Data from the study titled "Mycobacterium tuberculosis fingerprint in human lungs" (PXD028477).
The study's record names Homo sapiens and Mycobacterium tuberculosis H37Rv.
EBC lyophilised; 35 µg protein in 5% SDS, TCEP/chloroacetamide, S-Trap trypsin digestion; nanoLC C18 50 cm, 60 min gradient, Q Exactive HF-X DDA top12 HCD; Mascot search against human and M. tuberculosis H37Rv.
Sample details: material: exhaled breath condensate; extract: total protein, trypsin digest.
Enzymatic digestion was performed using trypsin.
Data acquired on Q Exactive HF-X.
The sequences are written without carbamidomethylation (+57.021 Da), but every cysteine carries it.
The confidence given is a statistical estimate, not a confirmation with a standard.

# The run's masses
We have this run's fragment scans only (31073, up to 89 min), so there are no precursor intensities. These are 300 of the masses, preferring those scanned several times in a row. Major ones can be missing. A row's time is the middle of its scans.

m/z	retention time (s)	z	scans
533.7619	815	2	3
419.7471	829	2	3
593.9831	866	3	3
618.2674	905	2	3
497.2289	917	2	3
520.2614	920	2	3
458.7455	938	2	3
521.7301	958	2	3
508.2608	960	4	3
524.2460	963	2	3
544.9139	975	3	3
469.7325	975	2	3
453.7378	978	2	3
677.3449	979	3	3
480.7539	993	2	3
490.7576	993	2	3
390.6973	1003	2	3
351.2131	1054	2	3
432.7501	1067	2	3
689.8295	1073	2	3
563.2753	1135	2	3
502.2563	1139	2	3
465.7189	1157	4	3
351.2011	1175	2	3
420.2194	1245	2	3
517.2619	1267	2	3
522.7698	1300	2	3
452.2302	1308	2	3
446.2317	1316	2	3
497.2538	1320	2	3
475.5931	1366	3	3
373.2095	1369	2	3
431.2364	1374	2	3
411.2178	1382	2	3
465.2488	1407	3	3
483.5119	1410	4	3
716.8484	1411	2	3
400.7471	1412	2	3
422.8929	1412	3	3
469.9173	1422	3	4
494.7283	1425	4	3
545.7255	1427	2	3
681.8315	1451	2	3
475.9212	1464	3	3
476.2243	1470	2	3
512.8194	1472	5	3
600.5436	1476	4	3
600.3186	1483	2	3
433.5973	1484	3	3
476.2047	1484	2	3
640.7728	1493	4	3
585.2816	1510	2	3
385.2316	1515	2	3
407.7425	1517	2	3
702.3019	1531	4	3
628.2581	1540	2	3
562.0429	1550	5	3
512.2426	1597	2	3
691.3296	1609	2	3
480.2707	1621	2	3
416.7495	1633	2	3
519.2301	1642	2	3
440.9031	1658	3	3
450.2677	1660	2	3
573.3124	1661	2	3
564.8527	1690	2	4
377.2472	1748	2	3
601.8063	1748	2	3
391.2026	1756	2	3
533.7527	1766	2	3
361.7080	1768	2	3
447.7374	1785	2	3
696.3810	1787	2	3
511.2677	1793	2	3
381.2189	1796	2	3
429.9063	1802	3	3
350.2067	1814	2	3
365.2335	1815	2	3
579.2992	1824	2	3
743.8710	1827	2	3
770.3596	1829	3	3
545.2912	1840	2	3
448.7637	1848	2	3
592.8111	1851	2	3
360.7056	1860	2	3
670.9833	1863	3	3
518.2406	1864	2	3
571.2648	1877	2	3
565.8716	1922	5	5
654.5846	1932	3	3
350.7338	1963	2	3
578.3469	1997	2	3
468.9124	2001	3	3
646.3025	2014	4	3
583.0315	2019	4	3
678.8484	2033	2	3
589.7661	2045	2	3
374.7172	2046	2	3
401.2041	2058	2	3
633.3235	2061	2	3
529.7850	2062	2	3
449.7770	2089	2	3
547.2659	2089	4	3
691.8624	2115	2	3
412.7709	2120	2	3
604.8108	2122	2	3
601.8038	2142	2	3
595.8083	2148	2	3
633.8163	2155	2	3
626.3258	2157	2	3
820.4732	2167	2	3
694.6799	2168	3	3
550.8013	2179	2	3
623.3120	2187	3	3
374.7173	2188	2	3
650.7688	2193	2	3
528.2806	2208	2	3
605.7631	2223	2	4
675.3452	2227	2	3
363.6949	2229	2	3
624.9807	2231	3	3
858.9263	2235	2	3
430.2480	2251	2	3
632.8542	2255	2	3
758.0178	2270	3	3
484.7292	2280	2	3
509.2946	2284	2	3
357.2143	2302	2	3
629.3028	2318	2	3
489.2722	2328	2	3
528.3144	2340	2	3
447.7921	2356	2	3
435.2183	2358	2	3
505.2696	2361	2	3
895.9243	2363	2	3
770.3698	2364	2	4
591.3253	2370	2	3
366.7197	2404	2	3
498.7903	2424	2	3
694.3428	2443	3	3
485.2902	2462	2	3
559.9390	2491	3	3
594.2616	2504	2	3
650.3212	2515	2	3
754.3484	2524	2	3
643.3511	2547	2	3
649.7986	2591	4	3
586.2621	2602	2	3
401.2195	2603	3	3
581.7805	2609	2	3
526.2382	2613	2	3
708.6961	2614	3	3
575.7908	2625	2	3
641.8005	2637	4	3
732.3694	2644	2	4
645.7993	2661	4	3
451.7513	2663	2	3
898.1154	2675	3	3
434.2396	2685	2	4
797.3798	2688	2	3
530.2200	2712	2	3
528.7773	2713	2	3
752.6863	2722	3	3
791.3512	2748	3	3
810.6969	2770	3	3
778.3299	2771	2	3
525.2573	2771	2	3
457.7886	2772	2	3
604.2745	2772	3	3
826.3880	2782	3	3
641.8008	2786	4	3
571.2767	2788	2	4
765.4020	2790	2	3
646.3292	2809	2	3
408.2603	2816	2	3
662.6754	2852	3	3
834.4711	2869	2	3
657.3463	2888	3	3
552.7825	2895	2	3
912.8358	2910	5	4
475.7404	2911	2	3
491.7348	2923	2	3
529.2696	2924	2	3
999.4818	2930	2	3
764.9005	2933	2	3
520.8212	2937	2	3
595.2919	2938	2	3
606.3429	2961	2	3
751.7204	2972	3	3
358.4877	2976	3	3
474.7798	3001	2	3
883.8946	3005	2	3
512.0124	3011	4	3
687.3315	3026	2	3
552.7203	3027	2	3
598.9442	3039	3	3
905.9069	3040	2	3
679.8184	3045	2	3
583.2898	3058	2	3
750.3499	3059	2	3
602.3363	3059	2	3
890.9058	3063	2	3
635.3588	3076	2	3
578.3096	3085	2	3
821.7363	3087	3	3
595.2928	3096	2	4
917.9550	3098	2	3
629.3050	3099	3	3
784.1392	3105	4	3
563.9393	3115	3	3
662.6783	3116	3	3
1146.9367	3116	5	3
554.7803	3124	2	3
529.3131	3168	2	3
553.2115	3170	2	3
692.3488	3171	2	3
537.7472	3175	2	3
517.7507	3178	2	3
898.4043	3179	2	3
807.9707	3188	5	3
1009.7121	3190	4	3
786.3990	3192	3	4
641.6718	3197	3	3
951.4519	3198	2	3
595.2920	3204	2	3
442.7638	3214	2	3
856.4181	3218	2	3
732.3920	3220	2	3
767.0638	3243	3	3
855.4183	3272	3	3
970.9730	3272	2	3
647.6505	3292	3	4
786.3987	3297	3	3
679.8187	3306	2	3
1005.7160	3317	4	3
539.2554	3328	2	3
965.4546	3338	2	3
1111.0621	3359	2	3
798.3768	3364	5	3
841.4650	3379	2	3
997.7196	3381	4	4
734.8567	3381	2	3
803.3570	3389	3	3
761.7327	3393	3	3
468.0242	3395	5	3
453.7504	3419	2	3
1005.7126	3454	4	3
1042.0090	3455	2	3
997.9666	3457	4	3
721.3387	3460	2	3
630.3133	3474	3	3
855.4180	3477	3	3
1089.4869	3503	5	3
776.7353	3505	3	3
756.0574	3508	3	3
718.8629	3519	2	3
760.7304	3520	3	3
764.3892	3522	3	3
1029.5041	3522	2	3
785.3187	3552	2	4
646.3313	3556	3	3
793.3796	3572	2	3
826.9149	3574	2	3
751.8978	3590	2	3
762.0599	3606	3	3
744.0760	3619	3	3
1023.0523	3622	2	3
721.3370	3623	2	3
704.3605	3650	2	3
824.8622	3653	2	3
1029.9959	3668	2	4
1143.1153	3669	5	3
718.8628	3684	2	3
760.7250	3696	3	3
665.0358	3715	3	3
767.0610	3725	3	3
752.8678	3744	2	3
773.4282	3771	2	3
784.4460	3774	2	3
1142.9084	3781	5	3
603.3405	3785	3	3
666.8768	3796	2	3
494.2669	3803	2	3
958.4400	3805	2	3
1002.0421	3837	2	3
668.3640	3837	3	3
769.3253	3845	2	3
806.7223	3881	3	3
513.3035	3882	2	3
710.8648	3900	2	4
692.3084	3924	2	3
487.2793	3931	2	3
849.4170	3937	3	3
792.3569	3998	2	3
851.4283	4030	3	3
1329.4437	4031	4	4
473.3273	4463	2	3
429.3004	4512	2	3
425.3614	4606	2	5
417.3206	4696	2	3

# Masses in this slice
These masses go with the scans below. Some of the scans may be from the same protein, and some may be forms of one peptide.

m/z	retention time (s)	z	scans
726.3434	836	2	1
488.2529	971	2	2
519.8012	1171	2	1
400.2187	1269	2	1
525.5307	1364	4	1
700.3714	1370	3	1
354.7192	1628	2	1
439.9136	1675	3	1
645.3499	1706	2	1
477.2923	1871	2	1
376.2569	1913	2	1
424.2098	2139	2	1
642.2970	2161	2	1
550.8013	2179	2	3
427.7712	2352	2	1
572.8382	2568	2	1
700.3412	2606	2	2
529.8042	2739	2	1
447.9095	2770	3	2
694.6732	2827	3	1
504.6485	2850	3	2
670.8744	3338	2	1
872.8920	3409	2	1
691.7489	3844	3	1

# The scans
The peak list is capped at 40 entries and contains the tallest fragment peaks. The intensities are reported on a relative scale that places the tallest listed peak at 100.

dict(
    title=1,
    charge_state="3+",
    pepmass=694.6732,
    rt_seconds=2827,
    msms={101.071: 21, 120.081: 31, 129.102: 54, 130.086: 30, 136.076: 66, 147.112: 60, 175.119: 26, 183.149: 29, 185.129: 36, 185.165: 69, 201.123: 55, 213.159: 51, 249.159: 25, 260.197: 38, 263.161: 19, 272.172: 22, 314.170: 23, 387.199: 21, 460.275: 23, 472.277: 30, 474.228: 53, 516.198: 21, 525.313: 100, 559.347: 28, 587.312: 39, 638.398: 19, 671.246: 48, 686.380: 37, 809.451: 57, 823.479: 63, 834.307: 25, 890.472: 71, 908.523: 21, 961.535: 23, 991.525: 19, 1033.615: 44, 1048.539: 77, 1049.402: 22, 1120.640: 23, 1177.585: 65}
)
Candidates, best first:
1. HGDM(+15.99)DVYQSPIGQLPGVPR: 99%
Fragment ions: immonium Q at 101.07 | immonium Y at 136.08 | y1+ at 175.12 | y5++ at 263.16 | y2+ at 272.17 | y9-NH3++ at 460.28 | b9-H2O++ at 516.20 | y5+ at 525.31 | y6+ at 638.40 | b6+ at 671.25 | y8+ at 823.48 | b7+ at 834.31 | y10+ at 1033.62 | b9+ at 1049.40 | y11+ at 1120.64
Probably mixed in: VLEGTGFVISPDR [z=2] - b2+ at 213.16 | y3+ at 387.20 | y4+ at 474.23 | y5+ at 587.31 | y6+ at 686.38 | y8+ at 890.47 | y9+ at 991.53 | y10+ at 1048.54 | y11+ at 1177.59

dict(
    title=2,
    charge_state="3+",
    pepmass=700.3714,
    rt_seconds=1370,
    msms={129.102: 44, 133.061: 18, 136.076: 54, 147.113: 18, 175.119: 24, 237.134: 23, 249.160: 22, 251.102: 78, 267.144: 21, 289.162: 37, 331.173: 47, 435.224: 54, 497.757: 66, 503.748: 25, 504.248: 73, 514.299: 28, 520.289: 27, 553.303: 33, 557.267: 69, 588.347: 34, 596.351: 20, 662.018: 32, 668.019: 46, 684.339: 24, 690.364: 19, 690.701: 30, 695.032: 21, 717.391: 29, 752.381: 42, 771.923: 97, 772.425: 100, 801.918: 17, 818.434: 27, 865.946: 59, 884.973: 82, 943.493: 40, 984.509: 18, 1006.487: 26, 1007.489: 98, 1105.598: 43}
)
Candidates, best first:
1. SSRPEPSPRPPSVEVQPRP: 90%
Fragment ions: b3+ at 331.17 | b9++ at 497.76 | y10++ at 553.30 | b5+ at 557.27 | y5+ at 596.35 | b14++ at 752.38 | y14++ at 771.92 | y14++ isotope at 772.43 | b15++ at 801.92 | b16++ at 865.95 | y16++ at 884.97 | y10+ at 1105.60

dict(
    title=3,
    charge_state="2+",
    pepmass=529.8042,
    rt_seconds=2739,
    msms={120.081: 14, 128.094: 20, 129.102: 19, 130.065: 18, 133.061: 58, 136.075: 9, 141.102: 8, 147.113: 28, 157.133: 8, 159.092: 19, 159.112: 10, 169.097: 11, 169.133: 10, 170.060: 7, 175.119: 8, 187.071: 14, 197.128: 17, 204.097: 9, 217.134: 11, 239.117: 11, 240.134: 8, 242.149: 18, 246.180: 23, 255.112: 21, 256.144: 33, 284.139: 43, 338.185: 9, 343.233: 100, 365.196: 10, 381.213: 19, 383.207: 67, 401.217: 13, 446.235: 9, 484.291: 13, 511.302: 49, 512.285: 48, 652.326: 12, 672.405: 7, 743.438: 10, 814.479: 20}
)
Candidates, best first:
1. FPAALIDGVR: 90%
Fragment ions: immonium F at 120.08 | y1+ at 175.12 | a2+ at 217.13 | y4+ at 446.24 | y6+ at 672.41 | y7+ at 743.44 | y8+ at 814.48

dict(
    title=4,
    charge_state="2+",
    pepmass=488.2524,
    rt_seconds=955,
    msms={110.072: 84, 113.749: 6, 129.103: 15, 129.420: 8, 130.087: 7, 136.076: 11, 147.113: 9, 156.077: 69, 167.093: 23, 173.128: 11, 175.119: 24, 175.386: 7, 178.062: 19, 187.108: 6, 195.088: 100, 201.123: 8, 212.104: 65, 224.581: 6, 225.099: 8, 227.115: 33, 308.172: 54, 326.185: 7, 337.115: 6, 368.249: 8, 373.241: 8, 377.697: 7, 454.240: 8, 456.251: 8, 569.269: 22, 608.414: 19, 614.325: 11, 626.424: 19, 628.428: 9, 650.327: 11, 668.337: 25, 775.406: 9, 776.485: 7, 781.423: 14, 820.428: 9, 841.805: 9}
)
Candidates, best first:
1. GHLVDGAVAH: 99%
Fragment ions: immonium H at 110.07 | y1+ at 156.08 | a2+ at 167.09 | b2+ at 195.09 | y2+ at 227.12 | b3+ at 308.17 | y3+ at 326.19 | y5+ at 454.24 | y6+ at 569.27 | b7+ at 650.33 | y7+ at 668.34 | y8+ at 781.42 | b9+ at 820.43

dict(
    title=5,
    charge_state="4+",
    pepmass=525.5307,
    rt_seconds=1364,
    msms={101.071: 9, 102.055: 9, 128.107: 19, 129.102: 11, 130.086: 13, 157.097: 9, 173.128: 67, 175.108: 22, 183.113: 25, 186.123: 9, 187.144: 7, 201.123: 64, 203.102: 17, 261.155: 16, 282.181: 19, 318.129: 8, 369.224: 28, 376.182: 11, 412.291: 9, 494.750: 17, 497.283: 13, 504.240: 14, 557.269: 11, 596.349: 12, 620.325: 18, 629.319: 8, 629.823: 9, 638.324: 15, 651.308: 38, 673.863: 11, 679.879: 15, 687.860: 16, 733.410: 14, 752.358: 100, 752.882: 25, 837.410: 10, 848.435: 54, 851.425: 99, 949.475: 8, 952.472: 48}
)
Candidates, best first:
1. SSRPEPSPRPPSVEVQPRP: 90%
Fragment ions: immonium Q at 101.07 | immonium E at 102.06 | y3+ at 369.22 | y4+ at 497.28 | b5+ at 557.27 | y5+ at 596.35 | b12-H2O++ at 629.32 | b12-H2O++ isotope at 629.82 | b12++ at 638.32 | y12++ at 679.88 | b13++ at 687.86
Probably mixed in: VTVTFQDNK [z=2] - b2+ at 201.12 | y2+ at 261.16 | y3+ at 376.18 | y4+ at 504.24 | y5+ at 651.31 | y6+ at 752.36 | y7+ at 851.43 | y8+ at 952.47

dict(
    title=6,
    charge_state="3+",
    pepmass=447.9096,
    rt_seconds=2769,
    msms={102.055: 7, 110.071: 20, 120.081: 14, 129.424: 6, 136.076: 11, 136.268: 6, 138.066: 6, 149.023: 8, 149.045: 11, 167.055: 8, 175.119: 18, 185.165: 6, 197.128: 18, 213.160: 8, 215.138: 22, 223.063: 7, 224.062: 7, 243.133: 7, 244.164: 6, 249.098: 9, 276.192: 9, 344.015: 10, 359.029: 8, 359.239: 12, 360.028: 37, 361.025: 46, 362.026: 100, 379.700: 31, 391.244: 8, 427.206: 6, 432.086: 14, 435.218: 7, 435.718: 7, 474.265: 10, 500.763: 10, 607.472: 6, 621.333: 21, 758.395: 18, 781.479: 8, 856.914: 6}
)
Candidates, best first:
1. ELVLEHFDAIR: 99%
Fragment ions: a1+ at 102.06 | immonium H at 110.07 | immonium F at 120.08 | y1+ at 175.12 | a2+ at 215.14 | b2+ at 243.13 | y3+ at 359.24 | y6++ at 379.70 | y7-H2O++ at 435.22 | y7-H2O++ isotope at 435.72 | y4+ at 474.27 | y8++ at 500.76 | y5+ at 621.33 | y6+ at 758.40

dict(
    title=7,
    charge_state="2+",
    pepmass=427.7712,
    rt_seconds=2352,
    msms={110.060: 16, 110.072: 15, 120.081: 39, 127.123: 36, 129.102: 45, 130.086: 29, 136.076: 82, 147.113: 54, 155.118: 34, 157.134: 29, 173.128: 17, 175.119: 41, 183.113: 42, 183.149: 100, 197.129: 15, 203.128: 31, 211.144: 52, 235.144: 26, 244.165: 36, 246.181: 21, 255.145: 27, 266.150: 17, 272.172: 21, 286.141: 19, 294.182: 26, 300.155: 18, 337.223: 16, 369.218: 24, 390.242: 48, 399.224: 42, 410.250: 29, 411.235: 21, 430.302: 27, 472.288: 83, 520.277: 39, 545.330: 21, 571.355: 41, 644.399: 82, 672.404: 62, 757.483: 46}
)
Candidates, best first:
1. PLVDALVK: 99%
Fragment ions: y1-H2O+ at 129.10 | y1-NH3+ at 130.09 | y1+ at 147.11 | a2+ at 183.15 | b2+ at 211.14 | y2+ at 246.18 | int VDA at 286.14 | int DAL at 300.16 | int LVDA at 399.22 | y4+ at 430.30 | y5+ at 545.33 | y6+ at 644.40 | y7+ at 757.48

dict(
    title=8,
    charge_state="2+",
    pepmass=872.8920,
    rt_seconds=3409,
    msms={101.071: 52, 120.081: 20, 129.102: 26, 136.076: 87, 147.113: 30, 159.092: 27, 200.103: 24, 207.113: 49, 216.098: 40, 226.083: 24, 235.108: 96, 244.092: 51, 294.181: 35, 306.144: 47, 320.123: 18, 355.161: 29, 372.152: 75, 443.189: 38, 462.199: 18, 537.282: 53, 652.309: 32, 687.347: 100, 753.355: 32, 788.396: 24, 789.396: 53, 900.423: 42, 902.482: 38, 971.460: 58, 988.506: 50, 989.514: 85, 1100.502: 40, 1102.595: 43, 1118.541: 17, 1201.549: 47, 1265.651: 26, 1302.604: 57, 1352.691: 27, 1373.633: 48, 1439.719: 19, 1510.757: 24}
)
Candidates, best first:
1. NEQATTEAFTDGWFK: 99%
Fragment ions: immonium Q at 101.07 | immonium F at 120.08 | y1-H2O+ at 129.10 | y1+ at 147.11 | immonium W at 159.09 | int QA at 200.10 | a2+ at 216.10 | b2-H2O+ at 226.08 | b2+ at 244.09 | y2+ at 294.18 | b3+ at 372.15 | b4+ at 443.19 | y4+ at 537.28 | y5+ at 652.31 | y6+ at 753.36 | y7+ at 900.42 | y8+ at 971.46 | y9+ at 1100.50 | y10+ at 1201.55 | y11+ at 1302.60 | y12+ at 1373.63
Probably mixed in: YAASSYLSLTPEQWK [z=2] - b2+ at 235.11 | b3+ at 306.14 | y5+ at 687.35 | y6+ at 788.40 | y8+ at 988.51

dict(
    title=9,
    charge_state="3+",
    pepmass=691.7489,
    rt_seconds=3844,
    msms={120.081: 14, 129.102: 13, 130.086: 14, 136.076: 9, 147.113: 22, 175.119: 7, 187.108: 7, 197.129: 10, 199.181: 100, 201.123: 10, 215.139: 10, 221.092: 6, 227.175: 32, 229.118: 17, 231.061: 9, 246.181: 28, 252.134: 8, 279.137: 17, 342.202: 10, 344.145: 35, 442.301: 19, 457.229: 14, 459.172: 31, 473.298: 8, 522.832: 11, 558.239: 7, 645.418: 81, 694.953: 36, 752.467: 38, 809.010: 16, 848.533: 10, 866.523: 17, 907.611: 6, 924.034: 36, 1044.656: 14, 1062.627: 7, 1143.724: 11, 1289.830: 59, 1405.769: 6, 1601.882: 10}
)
Candidates, best first:
1. LLDDLDVPVSVRPVLPVVK: 99%
Fragment ions: y1-H2O+ at 129.10 | y1-NH3+ at 130.09 | y1+ at 147.11 | int VS at 187.11 | int VP at 197.13 | a2+ at 199.18 | int LD-CO at 201.12 | b2+ at 227.18 | int LD at 229.12 | int DD at 231.06 | y2+ at 246.18 | b3+ at 342.20 | int LDD at 344.15 | y4+ at 442.30 | b4+ at 457.23 | int DDLD at 459.17 | y12++ at 645.42 | y13++ at 694.95 | y14++ at 752.47 | y15++ at 809.01 | y16++ at 866.52 | y8+ at 907.61 | y17++ at 924.03 | y12+ at 1289.83

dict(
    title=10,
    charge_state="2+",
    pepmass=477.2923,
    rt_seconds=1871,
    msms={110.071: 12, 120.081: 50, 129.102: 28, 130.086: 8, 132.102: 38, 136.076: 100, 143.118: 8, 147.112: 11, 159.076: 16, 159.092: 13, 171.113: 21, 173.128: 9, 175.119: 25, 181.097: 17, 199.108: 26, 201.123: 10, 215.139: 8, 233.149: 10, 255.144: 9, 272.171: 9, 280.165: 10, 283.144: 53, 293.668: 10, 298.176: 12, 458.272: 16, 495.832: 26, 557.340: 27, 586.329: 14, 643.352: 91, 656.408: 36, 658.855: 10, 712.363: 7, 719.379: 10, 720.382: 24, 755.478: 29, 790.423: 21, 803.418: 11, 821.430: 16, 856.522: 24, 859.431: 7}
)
Candidates, best first:
1. PTVVVSVPR: 99%
Fragment ions: a2+ at 171.11 | y1+ at 175.12 | b2-H2O+ at 181.10 | b2+ at 199.11 | y2-NH3+ at 255.14 | y2+ at 272.17 | b3-H2O+ at 280.17 | b3+ at 298.18 | y4+ at 458.27 | y5+ at 557.34 | y6+ at 656.41 | y7+ at 755.48 | y8+ at 856.52

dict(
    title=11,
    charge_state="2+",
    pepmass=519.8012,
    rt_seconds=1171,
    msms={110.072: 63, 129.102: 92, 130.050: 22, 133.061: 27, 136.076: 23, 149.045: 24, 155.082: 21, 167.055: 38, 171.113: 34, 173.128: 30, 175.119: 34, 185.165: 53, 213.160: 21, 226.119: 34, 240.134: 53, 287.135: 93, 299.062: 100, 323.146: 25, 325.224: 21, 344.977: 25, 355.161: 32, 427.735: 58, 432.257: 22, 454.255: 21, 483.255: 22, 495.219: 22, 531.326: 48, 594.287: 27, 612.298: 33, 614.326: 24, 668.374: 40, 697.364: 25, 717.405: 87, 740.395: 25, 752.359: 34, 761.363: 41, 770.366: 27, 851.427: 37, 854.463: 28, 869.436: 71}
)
Candidates, best first:
1. IGTVGKPVPGN: 99%
Fragment ions: y1+ at 133.06 | b2+ at 171.11 | y3+ at 287.14 | y10-H2O++ at 454.26 | y5+ at 483.26 | y7+ at 668.37

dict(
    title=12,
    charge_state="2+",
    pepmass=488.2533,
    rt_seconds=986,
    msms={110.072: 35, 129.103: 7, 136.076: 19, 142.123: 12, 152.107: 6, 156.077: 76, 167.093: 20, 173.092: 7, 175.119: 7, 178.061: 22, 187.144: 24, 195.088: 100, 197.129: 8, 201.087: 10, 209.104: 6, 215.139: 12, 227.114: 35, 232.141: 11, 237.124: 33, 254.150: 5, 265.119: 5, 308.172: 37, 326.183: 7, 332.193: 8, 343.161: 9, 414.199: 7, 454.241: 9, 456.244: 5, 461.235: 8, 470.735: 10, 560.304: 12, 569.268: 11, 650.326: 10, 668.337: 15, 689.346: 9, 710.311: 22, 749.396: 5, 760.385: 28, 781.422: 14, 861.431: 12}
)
The same precursor as scan 4. The peaks in common include scan 4's b7+, y1+, y2+, y3+, y5+, y6+, y7+ and y8+.
Candidates, best first:
1. GHLVDGAVAH: 99%
Fragment ions: immonium H at 110.07 | y1+ at 156.08 | a2+ at 167.09 | b2+ at 195.09 | y2-H2O+ at 209.10 | y2+ at 227.11 | b3+ at 308.17 | y3+ at 326.18 | int VDGA at 343.16 | y5+ at 454.24 | y6+ at 569.27 | b7+ at 650.33 | y7+ at 668.34 | b8+ at 749.40 | y8+ at 781.42

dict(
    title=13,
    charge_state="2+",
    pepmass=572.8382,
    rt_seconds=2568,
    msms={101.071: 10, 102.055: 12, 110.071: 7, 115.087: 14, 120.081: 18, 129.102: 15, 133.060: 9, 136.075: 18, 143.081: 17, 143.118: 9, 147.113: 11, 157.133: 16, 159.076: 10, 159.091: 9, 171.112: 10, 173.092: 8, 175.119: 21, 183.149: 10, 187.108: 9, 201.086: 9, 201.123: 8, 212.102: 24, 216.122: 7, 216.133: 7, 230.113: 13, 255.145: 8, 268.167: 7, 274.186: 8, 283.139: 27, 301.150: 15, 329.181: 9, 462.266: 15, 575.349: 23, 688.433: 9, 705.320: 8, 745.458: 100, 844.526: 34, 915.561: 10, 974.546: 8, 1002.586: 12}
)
Candidates, best first:
1. AASAVGLLSVTR: 99%
Fragment ions: a2+ at 115.09 | b2+ at 143.08 | int AV-CO at 143.12 | int AS at 159.08 | int AV at 171.11 | y1+ at 175.12 | int SV at 187.11 | int LS at 201.12 | b3-H2O+ at 212.10 | b3+ at 230.11 | b4-H2O+ at 283.14 | b4+ at 301.15 | int ASAV at 329.18 | y4+ at 462.27 | y5+ at 575.35 | y6+ at 688.43 | y7+ at 745.46 | y8+ at 844.53 | y9+ at 915.56 | y10+ at 1002.59

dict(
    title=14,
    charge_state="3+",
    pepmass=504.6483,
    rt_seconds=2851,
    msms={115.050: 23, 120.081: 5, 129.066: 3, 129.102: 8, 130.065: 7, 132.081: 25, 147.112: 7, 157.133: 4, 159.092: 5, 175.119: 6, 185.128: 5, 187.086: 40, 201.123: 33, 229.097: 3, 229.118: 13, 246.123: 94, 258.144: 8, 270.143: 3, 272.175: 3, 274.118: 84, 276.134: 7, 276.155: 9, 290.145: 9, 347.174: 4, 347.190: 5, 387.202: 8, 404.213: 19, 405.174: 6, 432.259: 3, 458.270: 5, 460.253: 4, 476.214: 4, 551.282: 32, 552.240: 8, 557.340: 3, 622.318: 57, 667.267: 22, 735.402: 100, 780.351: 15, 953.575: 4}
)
Relative to scan 10, this peptide measures about 558.35 Da heavier. Shared peaks include that scan's y1+, y2+, y4+ and y5+.
Candidates, best first:
1. LAVFKPTVVVSVPR: 65%
Fragment ions: immonium F at 120.08 | a2+ at 157.13 | y1+ at 175.12 | b2+ at 185.13 | y2+ at 272.18 | y4+ at 458.27 | y5+ at 557.34 | y9+ at 953.58

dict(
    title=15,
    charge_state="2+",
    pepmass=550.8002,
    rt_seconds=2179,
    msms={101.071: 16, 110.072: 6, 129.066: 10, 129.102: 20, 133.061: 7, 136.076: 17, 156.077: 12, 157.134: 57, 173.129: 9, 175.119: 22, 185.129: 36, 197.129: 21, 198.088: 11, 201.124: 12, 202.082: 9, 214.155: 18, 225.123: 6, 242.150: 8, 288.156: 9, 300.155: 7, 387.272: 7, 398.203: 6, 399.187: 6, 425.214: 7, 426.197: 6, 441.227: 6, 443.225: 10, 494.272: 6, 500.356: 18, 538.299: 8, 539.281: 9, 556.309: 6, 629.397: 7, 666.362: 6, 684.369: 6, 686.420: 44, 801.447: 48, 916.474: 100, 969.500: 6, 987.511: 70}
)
Candidates, best first:
1. IADDGELLVR: 99%
Fragment ions: a2+ at 157.13 | y1+ at 175.12 | b2+ at 185.13 | b3+ at 300.16 | y3+ at 387.27 | y4+ at 500.36 | y5+ at 629.40 | y6+ at 686.42 | y7+ at 801.45 | y8+ at 916.47 | y9-H2O+ at 969.50 | y9+ at 987.51

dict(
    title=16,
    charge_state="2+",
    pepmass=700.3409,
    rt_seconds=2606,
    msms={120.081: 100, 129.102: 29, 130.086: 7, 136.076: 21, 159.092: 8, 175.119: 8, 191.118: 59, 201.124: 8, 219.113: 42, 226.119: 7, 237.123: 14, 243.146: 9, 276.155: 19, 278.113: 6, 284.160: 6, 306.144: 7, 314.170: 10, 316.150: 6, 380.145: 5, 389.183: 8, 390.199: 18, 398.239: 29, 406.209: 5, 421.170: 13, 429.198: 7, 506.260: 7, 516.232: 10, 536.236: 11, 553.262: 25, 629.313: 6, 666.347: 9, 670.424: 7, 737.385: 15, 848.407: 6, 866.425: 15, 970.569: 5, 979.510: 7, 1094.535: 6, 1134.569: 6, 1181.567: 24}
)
Candidates, best first:
1. FASDIEAIYNKE: 99%
Fragment ions: immonium F at 120.08 | immonium Y at 136.08 | a2+ at 191.12 | b2+ at 219.11 | int NK at 243.15 | y2+ at 276.16 | int YN at 278.11 | b3+ at 306.14 | int IEA at 314.17 | int SDI at 316.15 | y3+ at 390.20 | int YNK at 406.21 | b4+ at 421.17 | int DIEA at 429.20 | y4-NH3+ at 536.24 | y4+ at 553.26 | y5+ at 666.35 | y6+ at 737.39 | y7-H2O+ at 848.41 | y7+ at 866.43 | y8+ at 979.51 | y9+ at 1094.54 | y10+ at 1181.57

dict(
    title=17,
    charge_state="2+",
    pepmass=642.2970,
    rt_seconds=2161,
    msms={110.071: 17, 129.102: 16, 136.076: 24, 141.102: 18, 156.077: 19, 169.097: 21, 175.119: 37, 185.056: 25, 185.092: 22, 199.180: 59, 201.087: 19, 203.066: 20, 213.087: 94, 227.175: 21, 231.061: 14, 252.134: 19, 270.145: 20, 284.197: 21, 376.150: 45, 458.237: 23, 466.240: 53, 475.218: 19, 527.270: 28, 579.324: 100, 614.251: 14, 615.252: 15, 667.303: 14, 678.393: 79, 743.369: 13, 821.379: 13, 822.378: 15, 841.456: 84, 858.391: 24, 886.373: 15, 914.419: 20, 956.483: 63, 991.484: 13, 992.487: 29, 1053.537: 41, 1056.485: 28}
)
Candidates, best first:
1. DDPDYVIYQR: 99%
Fragment ions: immonium Y at 136.08 | y1+ at 175.12 | int DP-CO at 185.09 | a2+ at 203.07 | int DP at 213.09 | b2+ at 231.06 | int PDY at 376.15 | y3+ at 466.24 | int PDYV at 475.22 | y8++ at 527.27 | y4+ at 579.32 | y5+ at 678.39 | y6+ at 841.46 | y7+ at 956.48 | y8+ at 1053.54

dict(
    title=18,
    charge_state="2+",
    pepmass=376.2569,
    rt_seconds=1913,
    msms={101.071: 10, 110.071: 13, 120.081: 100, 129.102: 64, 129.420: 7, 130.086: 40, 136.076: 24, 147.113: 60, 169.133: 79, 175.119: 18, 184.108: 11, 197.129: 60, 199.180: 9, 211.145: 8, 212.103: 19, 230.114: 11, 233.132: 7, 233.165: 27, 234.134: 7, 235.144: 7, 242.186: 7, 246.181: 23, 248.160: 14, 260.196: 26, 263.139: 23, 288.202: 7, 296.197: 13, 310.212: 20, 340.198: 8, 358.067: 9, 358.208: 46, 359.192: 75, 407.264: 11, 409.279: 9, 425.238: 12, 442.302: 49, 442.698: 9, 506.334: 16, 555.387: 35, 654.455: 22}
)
Relative to scan 9, the neutral mass is about 1321.73 Da lighter. Shared peaks include that scan's y1+, y2+ and y4+.
Candidates, best first:
1. PVLPVVK: 99%
Fragment ions: y1-H2O+ at 129.10 | y1-NH3+ at 130.09 | y1+ at 147.11 | a2+ at 169.13 | b2+ at 197.13 | int LP at 211.15 | y2+ at 246.18 | int PVV at 296.20 | b3+ at 310.21 | b4+ at 407.26 | int VLPV at 409.28 | y4+ at 442.30 | b5+ at 506.33 | y5+ at 555.39 | y6+ at 654.46

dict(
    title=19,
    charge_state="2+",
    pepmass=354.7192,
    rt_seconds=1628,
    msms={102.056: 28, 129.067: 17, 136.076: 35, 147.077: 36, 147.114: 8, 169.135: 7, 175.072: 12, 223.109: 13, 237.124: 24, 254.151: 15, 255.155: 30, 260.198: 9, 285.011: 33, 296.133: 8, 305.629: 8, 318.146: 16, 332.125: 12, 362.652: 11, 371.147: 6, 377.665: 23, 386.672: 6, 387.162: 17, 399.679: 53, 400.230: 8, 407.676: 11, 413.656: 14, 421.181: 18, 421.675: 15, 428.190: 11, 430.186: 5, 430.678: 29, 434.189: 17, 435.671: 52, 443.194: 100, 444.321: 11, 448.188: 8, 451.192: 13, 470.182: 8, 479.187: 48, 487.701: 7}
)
Candidates, best first: unknown

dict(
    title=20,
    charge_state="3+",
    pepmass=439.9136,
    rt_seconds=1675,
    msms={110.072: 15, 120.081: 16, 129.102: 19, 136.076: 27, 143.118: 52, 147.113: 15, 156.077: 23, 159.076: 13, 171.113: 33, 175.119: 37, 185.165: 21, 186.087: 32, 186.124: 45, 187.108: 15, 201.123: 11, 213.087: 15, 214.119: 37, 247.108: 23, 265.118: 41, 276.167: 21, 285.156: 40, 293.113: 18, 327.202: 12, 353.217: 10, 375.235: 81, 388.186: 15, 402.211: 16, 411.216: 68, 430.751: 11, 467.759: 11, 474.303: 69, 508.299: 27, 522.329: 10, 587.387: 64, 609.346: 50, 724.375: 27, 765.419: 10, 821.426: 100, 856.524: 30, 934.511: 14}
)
Candidates, best first:
1. VANVLPDTPHVR: 99%
Fragment ions: immonium H at 110.07 | a2+ at 143.12 | b2+ at 171.11 | y1+ at 175.12 | int AN at 186.09 | int NV-CO at 186.12 | int PD at 213.09 | int NV at 214.12 | b3+ at 285.16 | int NVL at 327.20 | y7-H2O++ at 402.21 | y7++ at 411.22 | y8++ at 467.76 | y4+ at 508.30 | y5+ at 609.35 | y6+ at 724.38 | y7+ at 821.43 | y8+ at 934.51

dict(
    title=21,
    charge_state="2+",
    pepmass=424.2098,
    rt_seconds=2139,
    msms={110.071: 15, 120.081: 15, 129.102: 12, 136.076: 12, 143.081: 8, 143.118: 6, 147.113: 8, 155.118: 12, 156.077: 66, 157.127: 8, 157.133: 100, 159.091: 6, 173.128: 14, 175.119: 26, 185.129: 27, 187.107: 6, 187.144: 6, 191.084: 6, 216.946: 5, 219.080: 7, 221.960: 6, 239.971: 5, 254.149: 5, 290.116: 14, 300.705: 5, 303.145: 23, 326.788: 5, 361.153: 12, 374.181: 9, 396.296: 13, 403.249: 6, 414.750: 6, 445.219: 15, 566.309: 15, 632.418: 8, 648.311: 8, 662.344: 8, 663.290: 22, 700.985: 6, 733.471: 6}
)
Candidates, best first:
1. AISMAAFH: 99%
Fragment ions: immonium H at 110.07 | immonium F at 120.08 | int AA at 143.08 | y1+ at 156.08 | a2+ at 157.13 | b2+ at 185.13 | int SM-CO at 191.08 | int SM at 219.08 | b3-H2O+ at 254.15 | int SMA at 290.12 | y2+ at 303.15 | int SMAA at 361.15 | y3+ at 374.18 | y4+ at 445.22 | y6+ at 663.29

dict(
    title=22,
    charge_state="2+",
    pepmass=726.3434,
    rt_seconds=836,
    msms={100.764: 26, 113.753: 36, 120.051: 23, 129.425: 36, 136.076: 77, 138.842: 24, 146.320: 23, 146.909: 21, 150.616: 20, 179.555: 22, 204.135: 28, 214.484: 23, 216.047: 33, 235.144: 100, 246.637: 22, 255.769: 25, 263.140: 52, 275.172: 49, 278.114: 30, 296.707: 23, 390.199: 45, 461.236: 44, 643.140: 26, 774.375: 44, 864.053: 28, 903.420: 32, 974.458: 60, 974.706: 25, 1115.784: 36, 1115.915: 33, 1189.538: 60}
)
Candidates, best first:
1. VYNTAEQNAAN(+0.98)AGK: 99%
Fragment ions: immonium Y at 136.08 | y2+ at 204.14 | a2+ at 235.14 | b2+ at 263.14 | y3+ at 275.17 | int YN at 278.11 | y4+ at 390.20 | y5+ at 461.24 | y8+ at 774.38 | y9+ at 903.42 | y10+ at 974.46 | y12+ at 1189.54

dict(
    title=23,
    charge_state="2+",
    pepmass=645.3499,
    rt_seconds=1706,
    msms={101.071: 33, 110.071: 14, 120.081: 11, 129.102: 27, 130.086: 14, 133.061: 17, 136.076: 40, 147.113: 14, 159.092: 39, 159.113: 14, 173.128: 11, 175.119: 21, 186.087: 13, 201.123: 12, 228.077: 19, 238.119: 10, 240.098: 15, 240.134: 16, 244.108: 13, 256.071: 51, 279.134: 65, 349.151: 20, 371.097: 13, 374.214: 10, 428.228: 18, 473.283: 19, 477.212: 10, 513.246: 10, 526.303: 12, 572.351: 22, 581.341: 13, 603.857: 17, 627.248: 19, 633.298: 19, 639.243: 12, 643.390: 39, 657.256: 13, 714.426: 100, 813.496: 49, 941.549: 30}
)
Candidates, best first:
1. YGQQVAAVVQAR: 99%
Fragment ions: immonium Q at 101.07 | immonium Y at 136.08 | y1+ at 175.12 | b3+ at 349.15 | y3+ at 374.21 | y4+ at 473.28 | b4+ at 477.21 | y5+ at 572.35 | y6+ at 643.39 | y7+ at 714.43 | y8+ at 813.50 | y9+ at 941.55

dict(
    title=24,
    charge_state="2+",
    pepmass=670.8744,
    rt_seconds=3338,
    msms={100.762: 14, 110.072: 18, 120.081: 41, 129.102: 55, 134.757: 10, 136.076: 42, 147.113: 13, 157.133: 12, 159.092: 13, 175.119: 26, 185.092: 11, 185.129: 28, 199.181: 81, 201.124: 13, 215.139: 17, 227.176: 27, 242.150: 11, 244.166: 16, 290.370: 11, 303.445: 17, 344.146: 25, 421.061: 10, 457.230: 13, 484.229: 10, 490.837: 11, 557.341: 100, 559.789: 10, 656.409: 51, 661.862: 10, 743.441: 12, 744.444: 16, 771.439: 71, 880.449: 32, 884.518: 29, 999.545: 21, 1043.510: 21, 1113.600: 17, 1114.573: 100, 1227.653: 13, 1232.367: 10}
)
Relative to scan 9, this peptide measures about 732.49 Da lighter. Recurring here: scan 9's b2+ and b4+. Moved by the same mass: that scan's y8+ to 175.12 (y1+ here), y12+ to 557.34 (y5+ here).
Candidates, best first:
1. LLDDLDVPVSVR: 99%
Fragment ions: y1+ at 175.12 | a2+ at 199.18 | b2+ at 227.18 | int LDD at 344.15 | b4+ at 457.23 | y5+ at 557.34 | y6+ at 656.41 | prec-H2O++ at 661.86 | y7+ at 771.44 | y8+ at 884.52 | y9+ at 999.55 | y10+ at 1114.57 | y11+ at 1227.65

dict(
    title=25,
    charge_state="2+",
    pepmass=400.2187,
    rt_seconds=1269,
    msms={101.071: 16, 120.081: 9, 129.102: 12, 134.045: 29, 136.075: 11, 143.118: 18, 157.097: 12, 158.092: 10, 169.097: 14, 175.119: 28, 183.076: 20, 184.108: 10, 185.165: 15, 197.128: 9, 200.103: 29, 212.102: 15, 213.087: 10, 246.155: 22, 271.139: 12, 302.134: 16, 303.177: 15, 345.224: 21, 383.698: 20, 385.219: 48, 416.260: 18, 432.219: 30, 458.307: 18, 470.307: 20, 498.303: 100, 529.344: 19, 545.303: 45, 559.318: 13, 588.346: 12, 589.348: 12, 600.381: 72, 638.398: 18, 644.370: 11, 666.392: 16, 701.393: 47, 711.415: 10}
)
Candidates, best first:
1. RVEIPAD: 70%
Fragment ions: y1+ at 134.05 | y3+ at 302.13 | b3+ at 385.22 | a4+ at 470.31 | b4+ at 498.30 | a6+ at 638.40 | b6+ at 666.39

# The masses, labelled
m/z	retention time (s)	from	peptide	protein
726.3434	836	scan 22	VYNTAEQNAAN(+0.98)AGK	fadD15
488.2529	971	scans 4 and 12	GHLVDGAVAH	Conserved protein (I6XY36)
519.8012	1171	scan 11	IGTVGKPVPGN	fadD15
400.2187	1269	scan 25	RVEIPAD (uncertain)	serB2, if the peptide is right
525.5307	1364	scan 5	SSRPEPSPRPPSVEVQPRP	cwsA
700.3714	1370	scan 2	SSRPEPSPRPPSVEVQPRP	cwsA
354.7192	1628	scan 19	unknown	-
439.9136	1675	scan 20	VANVLPDTPHVR	fadD19
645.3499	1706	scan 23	YGQQVAAVVQAR	fadD19
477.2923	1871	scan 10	PTVVVSVPR	fadD15
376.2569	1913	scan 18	PVLPVVK	Conserved protein (L7N692)
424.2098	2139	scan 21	AISMAAFH	fadD15
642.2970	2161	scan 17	DDPDYVIYQR	fadD15
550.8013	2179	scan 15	IADDGELLVR	fadD15
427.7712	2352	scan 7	PLVDALVK	fadD19
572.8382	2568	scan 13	AASAVGLLSVTR	Conserved protein (L7N692)
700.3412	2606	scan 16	FASDIEAIYNKE	fadD15
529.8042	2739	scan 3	FPAALIDGVR	Rv3404c
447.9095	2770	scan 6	ELVLEHFDAIR	Rv3404c
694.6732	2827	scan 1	HGDM(+15.99)DVYQSPIGQLPGVPR	Rv3404c
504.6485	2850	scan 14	LAVFKPTVVVSVPR (uncertain)	fadD15, if the peptide is right
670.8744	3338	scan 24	LLDDLDVPVSVR	Conserved protein (L7N692)
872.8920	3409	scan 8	NEQATTEAFTDGWFK	fadD15
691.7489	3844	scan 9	LLDDLDVPVSVRPVLPVVK	Conserved protein (L7N692)

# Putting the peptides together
- Scans 1, 3 and 6: 3 peptides of dTDP-4-amino-4,6-dideoxyglucose formyltransferase (Rv3404c, P9WKZ3, Mycobacterium tuberculosis). These scans cover residues 23-41, 67-76 and 147-157 of its 234 residues.
- Scans 7, 20 and 23: 3 peptides of Medium/long-chain-fatty-acid--CoA/3-oxocholest-4-en-26-oate--CoA ligase (fadD19, P9WQ51, Mycobacterium tuberculosis). These scans cover residues 116-127, 283-290 and 470-481 of its 548 residues.
- Scans 8, 10, 11, 15, 16, 17, 21 and 22: 8 peptides of Long-chain-fatty-acid--CoA ligase FadD15 (fadD15, O53521, Mycobacterium tuberculosis). These scans cover residues 28-37, 240-247, 270-278, 283-296, 394-404, 408-417, 428-442 and 589-600 of its 600 residues. Scan 14 may belong here too.
- Scans 9, 13, 18 and 24: 4 peptides of Conserved protein (Rv1489, L7N692, Mycobacterium tuberculosis). These scans cover residues 34-64 of its 118 residues.